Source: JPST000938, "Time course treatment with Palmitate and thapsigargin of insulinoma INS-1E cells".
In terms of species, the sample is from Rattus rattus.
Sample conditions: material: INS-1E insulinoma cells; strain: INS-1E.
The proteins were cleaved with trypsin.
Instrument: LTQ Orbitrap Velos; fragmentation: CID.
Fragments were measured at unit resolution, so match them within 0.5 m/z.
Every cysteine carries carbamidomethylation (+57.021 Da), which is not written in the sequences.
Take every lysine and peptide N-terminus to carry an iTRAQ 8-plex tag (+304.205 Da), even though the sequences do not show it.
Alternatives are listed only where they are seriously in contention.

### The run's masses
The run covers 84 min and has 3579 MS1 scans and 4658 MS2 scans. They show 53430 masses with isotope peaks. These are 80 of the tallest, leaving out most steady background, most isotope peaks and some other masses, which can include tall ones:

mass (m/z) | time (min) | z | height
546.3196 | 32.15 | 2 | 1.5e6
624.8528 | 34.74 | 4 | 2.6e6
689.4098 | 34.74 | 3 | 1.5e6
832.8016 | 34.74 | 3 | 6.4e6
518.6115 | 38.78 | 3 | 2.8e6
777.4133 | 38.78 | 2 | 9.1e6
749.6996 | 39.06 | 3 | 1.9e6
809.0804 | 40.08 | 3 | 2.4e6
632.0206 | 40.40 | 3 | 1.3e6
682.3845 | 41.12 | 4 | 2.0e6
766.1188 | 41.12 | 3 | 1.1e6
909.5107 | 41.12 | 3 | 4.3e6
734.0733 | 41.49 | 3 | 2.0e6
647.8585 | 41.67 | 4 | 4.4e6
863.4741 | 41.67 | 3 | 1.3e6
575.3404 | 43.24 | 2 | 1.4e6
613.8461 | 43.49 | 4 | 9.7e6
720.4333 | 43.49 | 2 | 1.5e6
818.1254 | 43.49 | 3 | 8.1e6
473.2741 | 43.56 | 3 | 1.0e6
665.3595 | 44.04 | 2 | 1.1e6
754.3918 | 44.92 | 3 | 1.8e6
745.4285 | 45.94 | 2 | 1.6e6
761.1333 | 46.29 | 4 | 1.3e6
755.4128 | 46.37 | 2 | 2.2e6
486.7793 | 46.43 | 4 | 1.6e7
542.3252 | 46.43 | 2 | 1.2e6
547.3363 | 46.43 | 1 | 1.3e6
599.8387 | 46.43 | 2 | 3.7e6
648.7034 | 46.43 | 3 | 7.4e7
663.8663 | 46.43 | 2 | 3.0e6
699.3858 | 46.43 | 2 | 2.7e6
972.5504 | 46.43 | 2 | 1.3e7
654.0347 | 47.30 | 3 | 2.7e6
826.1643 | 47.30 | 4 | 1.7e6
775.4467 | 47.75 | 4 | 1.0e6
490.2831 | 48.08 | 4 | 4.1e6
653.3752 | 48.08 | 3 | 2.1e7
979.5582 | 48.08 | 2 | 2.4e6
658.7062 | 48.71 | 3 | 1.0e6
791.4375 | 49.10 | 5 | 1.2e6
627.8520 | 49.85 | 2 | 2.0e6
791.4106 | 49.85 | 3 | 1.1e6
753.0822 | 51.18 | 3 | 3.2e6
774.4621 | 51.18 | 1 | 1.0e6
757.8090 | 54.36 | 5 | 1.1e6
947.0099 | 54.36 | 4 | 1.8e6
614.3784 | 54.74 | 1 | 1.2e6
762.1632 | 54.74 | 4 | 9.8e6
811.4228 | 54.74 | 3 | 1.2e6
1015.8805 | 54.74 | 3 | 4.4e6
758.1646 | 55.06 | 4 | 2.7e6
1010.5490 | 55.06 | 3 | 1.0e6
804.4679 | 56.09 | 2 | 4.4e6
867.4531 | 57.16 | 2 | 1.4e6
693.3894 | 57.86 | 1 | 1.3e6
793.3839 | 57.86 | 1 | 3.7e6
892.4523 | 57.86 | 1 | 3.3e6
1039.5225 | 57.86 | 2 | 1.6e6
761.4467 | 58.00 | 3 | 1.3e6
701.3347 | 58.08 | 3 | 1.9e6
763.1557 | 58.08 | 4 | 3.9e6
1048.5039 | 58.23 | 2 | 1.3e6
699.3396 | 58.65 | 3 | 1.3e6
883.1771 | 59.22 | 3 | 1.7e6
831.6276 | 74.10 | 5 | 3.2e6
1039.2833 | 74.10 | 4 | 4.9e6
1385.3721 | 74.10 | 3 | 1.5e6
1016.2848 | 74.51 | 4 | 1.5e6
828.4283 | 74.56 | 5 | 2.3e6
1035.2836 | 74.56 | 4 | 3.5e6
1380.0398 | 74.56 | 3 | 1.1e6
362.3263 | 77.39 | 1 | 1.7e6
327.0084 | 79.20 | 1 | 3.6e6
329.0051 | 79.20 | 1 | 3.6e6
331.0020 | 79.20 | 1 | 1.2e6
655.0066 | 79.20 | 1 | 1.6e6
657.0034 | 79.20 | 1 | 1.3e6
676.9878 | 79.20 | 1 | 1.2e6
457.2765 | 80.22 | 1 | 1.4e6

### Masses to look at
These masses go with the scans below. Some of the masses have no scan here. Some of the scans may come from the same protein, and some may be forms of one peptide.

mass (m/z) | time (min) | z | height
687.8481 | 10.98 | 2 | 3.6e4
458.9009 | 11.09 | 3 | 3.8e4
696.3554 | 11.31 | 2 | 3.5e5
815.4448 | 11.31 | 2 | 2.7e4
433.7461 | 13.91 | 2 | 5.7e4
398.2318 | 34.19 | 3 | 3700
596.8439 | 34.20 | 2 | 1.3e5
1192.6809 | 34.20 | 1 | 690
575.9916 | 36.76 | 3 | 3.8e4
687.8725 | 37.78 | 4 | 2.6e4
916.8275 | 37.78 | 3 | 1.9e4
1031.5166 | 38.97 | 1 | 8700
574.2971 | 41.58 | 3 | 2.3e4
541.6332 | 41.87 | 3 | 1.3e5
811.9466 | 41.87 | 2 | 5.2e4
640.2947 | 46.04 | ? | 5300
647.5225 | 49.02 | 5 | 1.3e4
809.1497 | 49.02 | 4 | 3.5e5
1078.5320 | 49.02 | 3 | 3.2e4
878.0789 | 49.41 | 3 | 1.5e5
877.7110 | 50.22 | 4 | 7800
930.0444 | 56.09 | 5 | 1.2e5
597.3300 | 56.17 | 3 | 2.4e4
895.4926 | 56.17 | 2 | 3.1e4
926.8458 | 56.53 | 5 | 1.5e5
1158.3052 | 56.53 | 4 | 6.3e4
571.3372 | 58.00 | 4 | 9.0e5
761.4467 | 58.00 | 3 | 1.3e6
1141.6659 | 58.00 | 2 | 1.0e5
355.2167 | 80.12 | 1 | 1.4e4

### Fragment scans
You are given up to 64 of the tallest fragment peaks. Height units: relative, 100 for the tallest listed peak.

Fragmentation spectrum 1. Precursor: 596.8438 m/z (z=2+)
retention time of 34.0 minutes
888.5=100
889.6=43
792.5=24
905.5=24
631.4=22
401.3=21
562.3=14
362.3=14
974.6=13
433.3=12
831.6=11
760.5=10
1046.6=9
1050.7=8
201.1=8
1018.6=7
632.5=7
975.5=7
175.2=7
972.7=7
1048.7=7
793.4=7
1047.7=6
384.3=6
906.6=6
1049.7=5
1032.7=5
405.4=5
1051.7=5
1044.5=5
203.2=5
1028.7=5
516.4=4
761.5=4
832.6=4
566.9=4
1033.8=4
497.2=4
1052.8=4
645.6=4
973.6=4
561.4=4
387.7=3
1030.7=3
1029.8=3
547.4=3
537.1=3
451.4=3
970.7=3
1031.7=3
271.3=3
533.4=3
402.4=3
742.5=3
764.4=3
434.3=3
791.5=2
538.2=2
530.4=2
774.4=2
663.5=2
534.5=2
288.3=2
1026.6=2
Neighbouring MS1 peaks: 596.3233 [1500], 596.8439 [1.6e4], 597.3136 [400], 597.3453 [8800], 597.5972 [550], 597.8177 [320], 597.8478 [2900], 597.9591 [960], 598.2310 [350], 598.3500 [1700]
Best hit: GAETELIR - confident, 99%
Ions assigned: 175.2 y1, 271.3 y2-NH3, 288.3 y2, 362.3 b1, 384.3 y3-NH3, 401.3 y3, 402.4 y3+i, 405.4 a2, 433.3 b2, 434.3 b2+i, 530.4 y4, 562.3 b3, 631.4 y5, 632.5 y5+i, 663.5 b4, 742.5 y6-H2O, 760.5 y6, 761.5 y6+i, 764.4 a5, 774.4 b5-H2O, 792.5 b5, 793.4 b5+i, 831.6 y7, 832.6 y7+i, 888.5 b6-NH3, 889.6 b6-NH3+i, 905.5 b6, 906.6 b6+i, 1018.6 b7

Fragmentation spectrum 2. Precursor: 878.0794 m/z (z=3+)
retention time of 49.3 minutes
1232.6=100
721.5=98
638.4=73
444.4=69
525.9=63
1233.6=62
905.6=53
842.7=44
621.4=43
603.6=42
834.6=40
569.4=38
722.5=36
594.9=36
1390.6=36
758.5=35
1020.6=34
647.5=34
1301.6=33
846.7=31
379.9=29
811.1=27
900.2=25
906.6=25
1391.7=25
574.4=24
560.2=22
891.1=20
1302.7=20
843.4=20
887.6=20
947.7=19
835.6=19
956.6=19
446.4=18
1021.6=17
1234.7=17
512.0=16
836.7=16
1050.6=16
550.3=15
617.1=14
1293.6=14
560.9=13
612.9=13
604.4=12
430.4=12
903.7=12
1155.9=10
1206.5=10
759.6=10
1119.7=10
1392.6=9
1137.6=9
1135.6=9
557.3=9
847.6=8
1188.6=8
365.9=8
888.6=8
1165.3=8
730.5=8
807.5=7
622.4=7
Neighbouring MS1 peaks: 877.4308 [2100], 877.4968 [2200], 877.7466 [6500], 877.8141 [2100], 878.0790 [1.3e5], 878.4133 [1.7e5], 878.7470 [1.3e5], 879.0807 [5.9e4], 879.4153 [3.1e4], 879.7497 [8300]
Best hit: unidentified

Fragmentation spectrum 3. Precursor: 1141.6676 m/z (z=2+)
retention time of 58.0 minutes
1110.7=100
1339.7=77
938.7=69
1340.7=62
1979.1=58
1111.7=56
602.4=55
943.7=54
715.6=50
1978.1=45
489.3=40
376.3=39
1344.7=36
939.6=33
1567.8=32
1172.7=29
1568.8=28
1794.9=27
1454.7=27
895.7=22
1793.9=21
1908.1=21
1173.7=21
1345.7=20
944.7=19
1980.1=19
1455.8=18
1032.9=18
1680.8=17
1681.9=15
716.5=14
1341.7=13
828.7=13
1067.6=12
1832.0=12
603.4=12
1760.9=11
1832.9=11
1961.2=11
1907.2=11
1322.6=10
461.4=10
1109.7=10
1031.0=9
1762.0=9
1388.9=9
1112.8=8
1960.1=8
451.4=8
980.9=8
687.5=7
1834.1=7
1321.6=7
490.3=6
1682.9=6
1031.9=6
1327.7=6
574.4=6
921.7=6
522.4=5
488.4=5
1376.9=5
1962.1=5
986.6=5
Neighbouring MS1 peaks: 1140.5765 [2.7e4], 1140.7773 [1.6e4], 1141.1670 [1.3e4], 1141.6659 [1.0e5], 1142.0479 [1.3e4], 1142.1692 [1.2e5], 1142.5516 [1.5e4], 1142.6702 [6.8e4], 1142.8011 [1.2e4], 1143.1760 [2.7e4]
Best hit: AILILDNDGDRLFAK - confident, 99%
Ions assigned: 376.3 b1, 451.4 y1, 461.4 a2, 489.3 b2, 490.3 b2+i, 522.4 y2, 574.4 a3, 602.4 b3, 603.4 b3+i, 687.5 a4, 715.6 b4, 716.5 b4+i, 828.7 b5, 921.7 y5-NH3, 938.7 y5, 939.6 y5+i, 943.7 b6, 944.7 b6+i, 1110.7 y7, 1111.7 y7+i, 1172.7 b8, 1173.7 b8+i, 1321.6 y9-H2O, 1322.6 y9-NH3, 1327.7 b10-NH3, 1339.7 y9, 1340.7 y9+i, 1344.7 b10, 1345.7 b10+i, 1454.7 y10, 1455.8 y10+i, 1567.8 y11, 1568.8 y11+i, 1680.8 y12, 1681.9 y12+i, 1760.9 b13, 1762.0 b13+i, 1793.9 y13, 1794.9 y13+i, 1832.0 b14, 1832.9 b14+i, 1907.2 y14

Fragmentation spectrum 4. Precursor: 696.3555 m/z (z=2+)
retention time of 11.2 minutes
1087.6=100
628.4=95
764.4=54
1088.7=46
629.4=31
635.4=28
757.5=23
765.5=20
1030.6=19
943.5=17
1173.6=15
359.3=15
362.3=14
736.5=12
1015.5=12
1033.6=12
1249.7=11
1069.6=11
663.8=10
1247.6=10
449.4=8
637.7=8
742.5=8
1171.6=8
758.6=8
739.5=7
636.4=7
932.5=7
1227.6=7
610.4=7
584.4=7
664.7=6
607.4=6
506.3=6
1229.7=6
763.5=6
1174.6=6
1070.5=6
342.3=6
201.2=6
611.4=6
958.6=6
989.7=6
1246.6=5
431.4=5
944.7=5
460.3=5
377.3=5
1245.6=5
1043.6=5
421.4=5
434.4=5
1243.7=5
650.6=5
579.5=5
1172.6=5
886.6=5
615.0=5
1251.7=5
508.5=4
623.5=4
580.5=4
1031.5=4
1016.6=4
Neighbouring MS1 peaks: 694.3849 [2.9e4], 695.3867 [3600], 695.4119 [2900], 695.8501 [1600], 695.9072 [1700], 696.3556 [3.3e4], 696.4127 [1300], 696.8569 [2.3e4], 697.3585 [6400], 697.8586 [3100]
Best hit: GSGEEPATPSR - confident, 99%
Ions assigned: 342.3 y3-NH3, 359.3 y3, 362.3 b1, 421.4 a2, 431.4 b2-H2O, 449.4 b2, 460.3 y4, 506.3 b3, 607.4 a4, 610.4 y6-H2O, 628.4 y6, 629.4 y6+i, 635.4 b4, 636.4 b4+i, 736.5 a5, 739.5 y7-H2O, 757.5 y7, 758.6 y7+i, 764.4 b5, 765.5 b5+i, 886.6 y8, 932.5 b7, 943.5 y9, 944.7 y9+i, 1015.5 b8-H2O, 1016.6 b8-H2O+i, 1030.6 y10, 1031.5 y10+i, 1033.6 b8

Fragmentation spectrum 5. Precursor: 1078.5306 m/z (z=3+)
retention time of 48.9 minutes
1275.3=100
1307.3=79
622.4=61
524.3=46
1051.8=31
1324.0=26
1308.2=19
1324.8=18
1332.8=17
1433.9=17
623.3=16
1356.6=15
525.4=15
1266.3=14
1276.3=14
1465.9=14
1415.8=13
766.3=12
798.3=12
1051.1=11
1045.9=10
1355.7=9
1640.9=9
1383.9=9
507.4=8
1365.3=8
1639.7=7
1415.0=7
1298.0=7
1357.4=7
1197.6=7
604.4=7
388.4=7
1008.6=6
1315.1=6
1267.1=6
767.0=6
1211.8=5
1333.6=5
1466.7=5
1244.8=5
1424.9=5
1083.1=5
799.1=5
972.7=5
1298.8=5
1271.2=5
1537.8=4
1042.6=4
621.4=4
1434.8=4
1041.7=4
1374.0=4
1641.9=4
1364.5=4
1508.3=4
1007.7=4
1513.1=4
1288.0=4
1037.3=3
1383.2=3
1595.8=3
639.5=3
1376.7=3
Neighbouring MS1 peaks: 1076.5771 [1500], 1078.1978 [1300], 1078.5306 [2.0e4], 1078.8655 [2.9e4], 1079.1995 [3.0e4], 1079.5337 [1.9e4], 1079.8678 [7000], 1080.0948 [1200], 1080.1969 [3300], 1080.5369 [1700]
Best hit: TTDGVYEGVAIGGDRYPGSTFM[Oxidation]DHVLR - probable, 90%
Ions assigned: 507.4 b2, 524.3 y4, 525.4 y4+i, 604.4 b3-H2O, 621.4 y5-H2O, 622.4 b3, 623.3 b3+i, 639.5 y5, 798.3 y13²⁺, 1275.3 y11, 1276.3 y11+i, 1355.7 b23²⁺, 1639.7 b14, 1640.9 b14+i

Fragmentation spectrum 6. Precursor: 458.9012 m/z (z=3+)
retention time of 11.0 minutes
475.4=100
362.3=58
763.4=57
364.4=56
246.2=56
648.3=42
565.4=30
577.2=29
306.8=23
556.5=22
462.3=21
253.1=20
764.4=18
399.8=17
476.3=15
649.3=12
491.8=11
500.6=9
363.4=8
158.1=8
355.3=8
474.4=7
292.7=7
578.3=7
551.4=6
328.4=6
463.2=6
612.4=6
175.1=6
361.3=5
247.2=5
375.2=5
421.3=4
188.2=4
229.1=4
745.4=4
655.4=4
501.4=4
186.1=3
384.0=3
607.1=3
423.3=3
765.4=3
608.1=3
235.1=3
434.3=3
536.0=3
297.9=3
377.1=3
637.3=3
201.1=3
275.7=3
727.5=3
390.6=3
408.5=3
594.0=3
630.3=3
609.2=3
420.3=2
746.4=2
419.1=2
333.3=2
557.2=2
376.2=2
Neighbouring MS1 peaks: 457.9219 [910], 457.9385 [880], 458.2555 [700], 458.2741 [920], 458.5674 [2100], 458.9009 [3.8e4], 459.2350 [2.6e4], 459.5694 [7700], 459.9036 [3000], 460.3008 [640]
Best hit: GIHDADSEAR - confident, 99%
Ions assigned: 158.1 y1-NH3, 175.1 y1, 246.2 y2, 306.8 b3²⁺, 362.3 b1, 363.4 b1+i, 364.4 b4²⁺, 375.2 y3, 399.8 b5²⁺, 462.3 y4, 463.2 y4+i, 475.4 b2, 476.3 b2+i, 491.8 b7-H2O²⁺, 500.6 b7²⁺, 556.5 b8-H2O²⁺, 565.4 b8²⁺, 577.2 y5, 578.3 y5+i, 612.4 b3, 648.3 y6, 649.3 y6+i, 727.5 b4, 763.4 y7, 764.4 y7+i

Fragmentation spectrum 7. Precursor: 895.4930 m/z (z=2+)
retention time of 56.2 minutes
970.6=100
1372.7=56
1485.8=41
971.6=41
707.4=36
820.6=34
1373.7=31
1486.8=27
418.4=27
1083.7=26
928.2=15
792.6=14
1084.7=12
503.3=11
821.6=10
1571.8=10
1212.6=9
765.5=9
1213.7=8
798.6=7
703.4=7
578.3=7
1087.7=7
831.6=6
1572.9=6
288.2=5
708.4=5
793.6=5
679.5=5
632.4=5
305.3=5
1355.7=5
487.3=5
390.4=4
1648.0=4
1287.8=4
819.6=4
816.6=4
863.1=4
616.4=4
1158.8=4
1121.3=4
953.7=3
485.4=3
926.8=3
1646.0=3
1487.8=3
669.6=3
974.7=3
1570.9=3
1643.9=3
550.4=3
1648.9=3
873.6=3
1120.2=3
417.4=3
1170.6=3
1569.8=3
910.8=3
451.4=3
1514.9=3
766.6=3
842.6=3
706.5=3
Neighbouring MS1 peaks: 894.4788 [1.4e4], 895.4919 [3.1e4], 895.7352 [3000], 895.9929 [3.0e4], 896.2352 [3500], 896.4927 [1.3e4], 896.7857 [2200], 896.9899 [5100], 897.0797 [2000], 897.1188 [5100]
Best hit: ICELPGLAEQVTR - confident, 99%
Ions assigned: 390.4 a1, 418.4 b1, 485.4 y4-H2O, 503.3 y4, 550.4 a2, 578.3 b2, 632.4 y5, 679.5 a3, 703.4 y6, 707.4 b3, 708.4 b3+i, 792.6 a4, 798.6 y7-H2O, 816.6 y7, 820.6 b4, 821.6 b4+i, 873.6 y8, 970.6 y9, 971.6 y9+i, 974.7 b6, 1083.7 y10, 1084.7 y10+i, 1087.7 b7, 1158.8 b8, 1212.6 y11, 1213.7 y11+i, 1287.8 b9, 1355.7 y12-NH3, 1372.7 y12, 1373.7 y12+i, 1514.9 b11

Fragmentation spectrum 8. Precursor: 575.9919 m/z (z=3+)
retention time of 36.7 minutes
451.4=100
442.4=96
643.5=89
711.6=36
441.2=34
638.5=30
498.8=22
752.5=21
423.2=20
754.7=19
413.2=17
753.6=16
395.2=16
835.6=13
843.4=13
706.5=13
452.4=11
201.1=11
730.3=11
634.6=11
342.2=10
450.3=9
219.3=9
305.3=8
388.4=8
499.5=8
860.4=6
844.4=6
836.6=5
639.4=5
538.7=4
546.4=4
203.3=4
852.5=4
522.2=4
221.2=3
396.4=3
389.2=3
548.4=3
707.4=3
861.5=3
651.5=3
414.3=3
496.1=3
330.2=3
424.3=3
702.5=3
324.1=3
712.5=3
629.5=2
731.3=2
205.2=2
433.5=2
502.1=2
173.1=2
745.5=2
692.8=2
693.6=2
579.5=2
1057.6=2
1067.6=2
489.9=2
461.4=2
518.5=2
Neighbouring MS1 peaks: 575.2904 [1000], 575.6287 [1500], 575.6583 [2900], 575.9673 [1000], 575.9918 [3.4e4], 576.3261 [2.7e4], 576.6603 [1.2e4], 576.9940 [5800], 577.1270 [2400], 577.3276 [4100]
Best hit: no peptide assigned

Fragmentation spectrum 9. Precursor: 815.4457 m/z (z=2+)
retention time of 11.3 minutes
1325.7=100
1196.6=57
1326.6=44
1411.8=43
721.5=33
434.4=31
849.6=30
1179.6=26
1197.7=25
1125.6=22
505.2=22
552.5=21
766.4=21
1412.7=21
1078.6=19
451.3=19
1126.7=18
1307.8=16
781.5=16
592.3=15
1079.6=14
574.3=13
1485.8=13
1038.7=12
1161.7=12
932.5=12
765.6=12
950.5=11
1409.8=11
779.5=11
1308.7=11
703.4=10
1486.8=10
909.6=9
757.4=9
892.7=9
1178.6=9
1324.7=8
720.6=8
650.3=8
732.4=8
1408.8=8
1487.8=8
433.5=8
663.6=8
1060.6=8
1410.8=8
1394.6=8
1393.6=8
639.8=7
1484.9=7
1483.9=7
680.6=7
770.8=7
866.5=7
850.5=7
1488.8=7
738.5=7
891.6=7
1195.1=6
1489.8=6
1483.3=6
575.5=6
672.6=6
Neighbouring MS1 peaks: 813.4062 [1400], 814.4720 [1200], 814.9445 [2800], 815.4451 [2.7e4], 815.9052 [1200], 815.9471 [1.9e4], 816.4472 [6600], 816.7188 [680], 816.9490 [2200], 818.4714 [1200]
Best hit: EASEQTQTK - confident, 99%
Ions assigned: 434.4 b1, 451.3 y1, 505.2 b2, 552.5 y2, 574.3 b3-H2O, 592.3 b3, 663.6 y3-NH3, 680.6 y3, 703.4 b4-H2O, 721.5 b4, 781.5 y4, 849.6 b5, 850.5 b5+i, 891.6 y5-H2O, 909.6 y5, 932.5 b6-H2O, 950.5 b6, 1038.7 y6, 1060.6 b7-H2O, 1078.6 b7, 1079.6 b7+i, 1125.6 y7, 1126.7 y7+i, 1161.7 b8-H2O, 1178.6 y8-H2O, 1179.6 b8, 1196.6 y8, 1197.7 y8+i

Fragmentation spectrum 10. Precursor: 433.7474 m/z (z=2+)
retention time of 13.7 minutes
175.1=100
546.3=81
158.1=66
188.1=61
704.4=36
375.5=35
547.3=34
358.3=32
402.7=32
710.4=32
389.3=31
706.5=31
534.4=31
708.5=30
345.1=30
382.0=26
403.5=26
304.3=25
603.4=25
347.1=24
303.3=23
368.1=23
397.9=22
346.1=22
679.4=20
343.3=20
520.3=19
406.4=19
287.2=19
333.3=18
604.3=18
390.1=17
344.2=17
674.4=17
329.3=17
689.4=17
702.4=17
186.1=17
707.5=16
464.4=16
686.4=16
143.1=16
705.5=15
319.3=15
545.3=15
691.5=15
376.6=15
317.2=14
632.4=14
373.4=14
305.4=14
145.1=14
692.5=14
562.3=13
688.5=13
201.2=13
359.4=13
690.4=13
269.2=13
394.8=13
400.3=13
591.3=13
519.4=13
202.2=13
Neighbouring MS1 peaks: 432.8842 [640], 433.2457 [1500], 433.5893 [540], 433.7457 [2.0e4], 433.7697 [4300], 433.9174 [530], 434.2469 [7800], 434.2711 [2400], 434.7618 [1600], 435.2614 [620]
Best hit: not identified

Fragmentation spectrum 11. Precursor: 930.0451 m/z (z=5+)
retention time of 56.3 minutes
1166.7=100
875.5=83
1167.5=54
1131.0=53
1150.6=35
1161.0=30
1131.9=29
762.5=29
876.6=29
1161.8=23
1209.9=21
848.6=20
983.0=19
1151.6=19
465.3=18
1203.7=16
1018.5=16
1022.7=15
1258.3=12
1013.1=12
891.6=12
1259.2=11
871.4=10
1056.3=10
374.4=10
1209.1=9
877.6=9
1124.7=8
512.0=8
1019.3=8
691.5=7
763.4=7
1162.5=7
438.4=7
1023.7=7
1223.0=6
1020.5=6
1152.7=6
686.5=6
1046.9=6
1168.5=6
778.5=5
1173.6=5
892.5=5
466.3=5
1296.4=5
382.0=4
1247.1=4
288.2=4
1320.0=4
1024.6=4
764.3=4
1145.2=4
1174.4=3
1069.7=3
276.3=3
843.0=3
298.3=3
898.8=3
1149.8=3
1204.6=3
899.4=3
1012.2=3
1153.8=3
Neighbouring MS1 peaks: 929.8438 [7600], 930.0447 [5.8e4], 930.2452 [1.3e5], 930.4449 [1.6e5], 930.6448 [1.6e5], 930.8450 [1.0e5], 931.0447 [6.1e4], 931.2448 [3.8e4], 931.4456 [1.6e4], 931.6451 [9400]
Best hit: CPEALFQPSFLGM[Dioxidation]ESCGIHETTFNSIM[Oxidation]KCDVDIR - unlikely, 25% or CPEALFQP[Oxidation]SFLGM[Dioxidation]ESCGIHETTFNSIMKCDVDIR - unlikely, 5%
The fragments leave the site open.
Ions assigned for the first candidate: 288.2 y2, 465.3 b1, 466.3 b1+i, 691.5 b3, 762.5 b4, 763.4 b4+i, 875.5 b5, 876.6 b5+i, 1018.5 y23³⁺, 1022.7 b6, 1023.7 b6+i, 1124.7 b17²⁺, 1150.6 b7, 1151.6 b7+i, 1166.7 y27³⁺, 1209.1 y28³⁺, 1258.3 y29³⁺

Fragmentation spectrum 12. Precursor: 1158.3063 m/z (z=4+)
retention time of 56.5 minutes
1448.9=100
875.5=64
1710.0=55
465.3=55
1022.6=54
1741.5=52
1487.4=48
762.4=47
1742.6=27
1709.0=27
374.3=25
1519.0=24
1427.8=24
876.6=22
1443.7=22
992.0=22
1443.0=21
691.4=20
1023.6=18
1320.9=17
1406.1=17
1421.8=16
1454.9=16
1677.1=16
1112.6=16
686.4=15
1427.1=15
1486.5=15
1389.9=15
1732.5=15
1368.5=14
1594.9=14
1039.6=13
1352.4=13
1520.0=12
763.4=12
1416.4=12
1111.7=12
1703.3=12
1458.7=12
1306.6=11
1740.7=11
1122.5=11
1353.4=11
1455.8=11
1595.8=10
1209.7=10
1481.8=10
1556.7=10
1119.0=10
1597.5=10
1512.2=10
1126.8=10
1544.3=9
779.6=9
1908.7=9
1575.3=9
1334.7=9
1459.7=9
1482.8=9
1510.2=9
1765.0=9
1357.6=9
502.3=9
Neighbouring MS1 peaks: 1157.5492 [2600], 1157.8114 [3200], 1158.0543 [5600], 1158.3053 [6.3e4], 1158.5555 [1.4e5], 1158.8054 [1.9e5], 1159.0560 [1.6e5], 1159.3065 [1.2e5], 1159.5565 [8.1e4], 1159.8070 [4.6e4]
Best hit: CPEALFQPSFLGM[Oxidation]ESCGIHETTFNSIM[Oxidation]KCDVDIR - probable, 90%
Ions assigned: 465.3 b1, 502.3 y4, 691.4 b3, 762.4 b4, 763.4 b4+i, 875.5 b5, 876.6 b5+i, 1022.6 b6, 1023.6 b6+i, 1209.7 y7, 1334.7 b9, 1352.4 y20²⁺, 1481.8 b10, 1482.8 b10+i, 1519.0 y23²⁺, 1556.7 y10, 1575.3 y24²⁺, 1594.9 b11, 1595.8 b11+i

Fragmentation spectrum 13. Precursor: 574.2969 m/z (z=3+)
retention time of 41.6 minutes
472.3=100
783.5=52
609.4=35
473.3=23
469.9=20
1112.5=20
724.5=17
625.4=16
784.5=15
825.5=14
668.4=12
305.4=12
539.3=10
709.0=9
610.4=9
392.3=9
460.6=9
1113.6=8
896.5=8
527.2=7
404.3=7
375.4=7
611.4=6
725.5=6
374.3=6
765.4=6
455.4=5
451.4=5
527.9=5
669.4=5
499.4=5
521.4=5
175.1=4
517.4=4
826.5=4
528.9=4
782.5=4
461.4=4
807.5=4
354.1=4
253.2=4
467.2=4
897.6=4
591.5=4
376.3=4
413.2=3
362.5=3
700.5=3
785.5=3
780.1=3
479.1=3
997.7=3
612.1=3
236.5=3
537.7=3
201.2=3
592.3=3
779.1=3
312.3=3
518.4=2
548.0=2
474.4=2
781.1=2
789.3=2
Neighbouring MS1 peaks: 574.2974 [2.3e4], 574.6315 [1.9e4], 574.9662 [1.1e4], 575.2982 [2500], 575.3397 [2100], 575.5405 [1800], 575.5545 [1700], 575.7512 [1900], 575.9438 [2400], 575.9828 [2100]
Best hit: SFEDLTDHPVTR - confident, 99%
Ions assigned: 175.1 y1, 305.4 y5²⁺, 375.4 y3, 392.3 b1, 413.2 y7²⁺, 455.4 y4-NH3, 469.9 y8²⁺, 472.3 y4, 473.3 y4+i, 499.4 b6²⁺, 521.4 b2-H2O, 539.3 b2, 591.5 y5-H2O, 609.4 y5, 610.4 y5+i, 625.4 b8²⁺, 668.4 b3, 669.4 b3+i, 724.5 y6, 725.5 y6+i, 783.5 b4, 784.5 b4+i, 807.5 y7-H2O, 825.5 y7, 826.5 y7+i, 896.5 b5, 897.6 b5+i, 997.7 b6, 1112.5 b7, 1113.6 b7+i

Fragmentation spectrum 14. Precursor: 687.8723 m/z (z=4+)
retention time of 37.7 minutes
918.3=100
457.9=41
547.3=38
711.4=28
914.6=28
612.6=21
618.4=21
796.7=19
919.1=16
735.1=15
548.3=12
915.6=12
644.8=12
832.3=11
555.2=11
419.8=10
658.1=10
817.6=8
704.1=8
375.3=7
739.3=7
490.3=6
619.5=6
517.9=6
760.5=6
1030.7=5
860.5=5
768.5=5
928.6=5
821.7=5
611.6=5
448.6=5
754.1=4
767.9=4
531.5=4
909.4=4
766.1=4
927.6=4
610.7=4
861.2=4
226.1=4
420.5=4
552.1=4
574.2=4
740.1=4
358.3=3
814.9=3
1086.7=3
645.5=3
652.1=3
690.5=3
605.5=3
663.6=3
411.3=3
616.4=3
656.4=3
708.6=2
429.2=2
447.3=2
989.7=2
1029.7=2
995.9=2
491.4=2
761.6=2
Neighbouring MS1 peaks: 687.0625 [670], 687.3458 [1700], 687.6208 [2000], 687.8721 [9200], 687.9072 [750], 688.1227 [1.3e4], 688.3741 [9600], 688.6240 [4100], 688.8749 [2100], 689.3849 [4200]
Best hit: TKPVSVGEAGGAGDPGAAAGDSLR - confident, 99%
Ions assigned: 358.3 y3-NH3, 375.3 y3, 419.8 b2²⁺, 457.9 y10²⁺, 490.3 y4, 491.4 y4+i, 547.3 y5, 548.3 y5+i, 618.4 y6, 619.5 y6+i, 760.5 y8, 761.6 y8+i, 796.7 b11²⁺, 817.6 y9, 821.7 b2-NH3, 832.3 b12²⁺, 914.6 y10, 915.6 y10+i, 918.3 b14²⁺, 1029.7 y11, 1030.7 b17²⁺, 1086.7 y12

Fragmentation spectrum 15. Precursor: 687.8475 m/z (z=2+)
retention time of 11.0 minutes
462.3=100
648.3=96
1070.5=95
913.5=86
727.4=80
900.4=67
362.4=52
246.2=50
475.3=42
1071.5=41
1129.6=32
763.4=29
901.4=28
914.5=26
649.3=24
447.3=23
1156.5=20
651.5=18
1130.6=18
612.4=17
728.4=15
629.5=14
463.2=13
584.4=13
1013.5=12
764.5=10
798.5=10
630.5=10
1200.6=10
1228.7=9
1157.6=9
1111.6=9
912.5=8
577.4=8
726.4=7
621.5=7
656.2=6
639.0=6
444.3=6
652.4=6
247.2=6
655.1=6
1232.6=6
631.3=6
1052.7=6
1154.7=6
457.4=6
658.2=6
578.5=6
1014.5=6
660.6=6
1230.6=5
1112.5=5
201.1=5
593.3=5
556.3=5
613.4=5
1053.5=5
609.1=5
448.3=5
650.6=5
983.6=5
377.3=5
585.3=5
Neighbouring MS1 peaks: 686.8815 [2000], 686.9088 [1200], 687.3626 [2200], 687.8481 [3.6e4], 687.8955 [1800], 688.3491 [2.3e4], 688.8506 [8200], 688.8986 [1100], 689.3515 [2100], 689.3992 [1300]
Same neutral mass as scan 6, in a different charge state and at about the same time. The peaks in common include scan 6's b2, b3, b4, y2, y4, y5, y6 and y7.
Best hit: GIHDADSEAR - confident, 99%
Ions assigned: 246.2 y2, 362.4 b1, 444.3 y4-H2O, 447.3 a2, 457.4 b2-H2O, 462.3 y4, 463.2 y4+i, 475.3 b2, 577.4 y5, 584.4 a3, 612.4 b3, 613.4 b3+i, 648.3 y6, 649.3 y6+i, 727.4 b4, 728.4 b4+i, 763.4 y7, 764.5 y7+i, 798.5 b5, 900.4 y8, 901.4 y8+i, 913.5 b6, 914.5 b6+i, 1013.5 y9, 1014.5 y9+i, 1111.6 b8-H2O, 1112.5 b8-H2O+i, 1129.6 b8, 1130.6 b8+i, 1200.6 b9

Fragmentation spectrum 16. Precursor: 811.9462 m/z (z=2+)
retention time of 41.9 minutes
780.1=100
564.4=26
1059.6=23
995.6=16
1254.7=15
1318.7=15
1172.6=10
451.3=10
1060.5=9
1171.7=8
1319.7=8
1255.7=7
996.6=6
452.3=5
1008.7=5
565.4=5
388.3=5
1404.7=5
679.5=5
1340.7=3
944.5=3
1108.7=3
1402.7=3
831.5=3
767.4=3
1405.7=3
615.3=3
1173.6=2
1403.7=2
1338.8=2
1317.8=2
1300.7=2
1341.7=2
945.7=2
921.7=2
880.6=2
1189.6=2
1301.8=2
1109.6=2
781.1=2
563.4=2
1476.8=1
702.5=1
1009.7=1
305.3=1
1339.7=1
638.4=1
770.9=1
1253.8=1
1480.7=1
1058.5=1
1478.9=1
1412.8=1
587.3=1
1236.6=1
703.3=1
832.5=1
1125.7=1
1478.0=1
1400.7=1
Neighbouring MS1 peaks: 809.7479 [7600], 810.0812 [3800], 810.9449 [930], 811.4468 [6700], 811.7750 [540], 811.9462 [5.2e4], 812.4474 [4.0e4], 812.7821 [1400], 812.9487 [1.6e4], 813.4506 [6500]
Best hit: M[Oxidation]YSEIDIK - confident, 99%
Ions assigned: 451.3 y1, 564.4 y2, 565.4 y2+i, 615.3 b2, 679.5 y3, 831.5 b4, 832.5 b4+i, 944.5 b5, 945.7 b5+i, 1008.7 y6, 1009.7 y6+i, 1059.6 b6, 1060.5 b6+i, 1171.7 y7, 1172.6 b7, 1173.6 b7+i

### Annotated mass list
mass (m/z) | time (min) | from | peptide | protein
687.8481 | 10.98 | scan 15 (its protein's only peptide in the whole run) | GIHDADSEAR | Clasp1 (rests on one peptide)
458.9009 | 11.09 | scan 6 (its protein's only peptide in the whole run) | GIHDADSEAR | Clasp1 (rests on one peptide)
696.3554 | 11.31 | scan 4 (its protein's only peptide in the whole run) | GSGEEPATPSR | Rangap1 (rests on one peptide)
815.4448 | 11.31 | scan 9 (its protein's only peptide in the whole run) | EASEQTQTK | Fkbp15 (rests on one peptide)
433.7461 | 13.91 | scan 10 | no label | -
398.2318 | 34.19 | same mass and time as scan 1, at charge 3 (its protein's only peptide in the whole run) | GAETELIR | Nop2 (rests on one peptide)
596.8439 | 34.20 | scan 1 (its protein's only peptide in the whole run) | GAETELIR | Nop2 (rests on one peptide)
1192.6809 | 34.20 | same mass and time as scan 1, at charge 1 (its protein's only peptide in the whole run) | GAETELIR | Nop2 (rests on one peptide)
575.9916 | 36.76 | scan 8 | no label | -
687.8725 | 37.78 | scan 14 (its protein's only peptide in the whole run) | TKPVSVGEAGGAGDPGAAAGDSLR | Smg8 (rests on one peptide)
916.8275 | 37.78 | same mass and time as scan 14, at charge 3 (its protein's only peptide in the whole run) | TKPVSVGEAGGAGDPGAAAGDSLR | Smg8 (rests on one peptide)
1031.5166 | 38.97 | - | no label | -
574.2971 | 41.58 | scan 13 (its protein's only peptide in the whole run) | SFEDLTDHPVTR | Adam17 (rests on one peptide)
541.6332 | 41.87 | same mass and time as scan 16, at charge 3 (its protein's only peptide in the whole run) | M[Oxidation]YSEIDIK | Eftud2 (rests on one peptide)
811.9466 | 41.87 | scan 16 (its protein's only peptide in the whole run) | M[Oxidation]YSEIDIK | Eftud2 (rests on one peptide)
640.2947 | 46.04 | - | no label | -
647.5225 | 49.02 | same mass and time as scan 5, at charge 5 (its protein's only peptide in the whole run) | TTDGVYEGVAIGGDRYPGSTFM[Oxidation]DHVLR | Acly (rests on one peptide)
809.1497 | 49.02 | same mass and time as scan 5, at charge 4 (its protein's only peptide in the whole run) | TTDGVYEGVAIGGDRYPGSTFM[Oxidation]DHVLR | Acly (rests on one peptide)
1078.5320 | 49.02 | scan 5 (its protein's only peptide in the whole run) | TTDGVYEGVAIGGDRYPGSTFM[Oxidation]DHVLR | Acly (rests on one peptide)
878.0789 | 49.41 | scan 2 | no label | -
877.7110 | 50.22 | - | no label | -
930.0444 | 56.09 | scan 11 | CPEALFQPSFLGM[Dioxidation]ESCGIHETTFNSIM[Oxidation]KCDVDIR (only a guess) | Actb (or a close relative), if the peptide is right
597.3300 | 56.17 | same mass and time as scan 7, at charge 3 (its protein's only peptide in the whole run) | ICELPGLAEQVTR | Mavs (rests on one peptide)
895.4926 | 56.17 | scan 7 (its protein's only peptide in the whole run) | ICELPGLAEQVTR | Mavs (rests on one peptide)
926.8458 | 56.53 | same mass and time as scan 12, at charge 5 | CPEALFQPSFLGM[Oxidation]ESCGIHETTFNSIM[Oxidation]KCDVDIR | Actb (or a close relative)
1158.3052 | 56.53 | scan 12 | CPEALFQPSFLGM[Oxidation]ESCGIHETTFNSIM[Oxidation]KCDVDIR | Actb (or a close relative)
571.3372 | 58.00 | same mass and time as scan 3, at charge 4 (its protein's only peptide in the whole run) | AILILDNDGDRLFAK | Copz1 (rests on one peptide)
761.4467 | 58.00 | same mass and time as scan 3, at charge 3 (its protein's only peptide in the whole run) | AILILDNDGDRLFAK | Copz1 (rests on one peptide)
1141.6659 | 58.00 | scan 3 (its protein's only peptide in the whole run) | AILILDNDGDRLFAK | Copz1 (rests on one peptide)
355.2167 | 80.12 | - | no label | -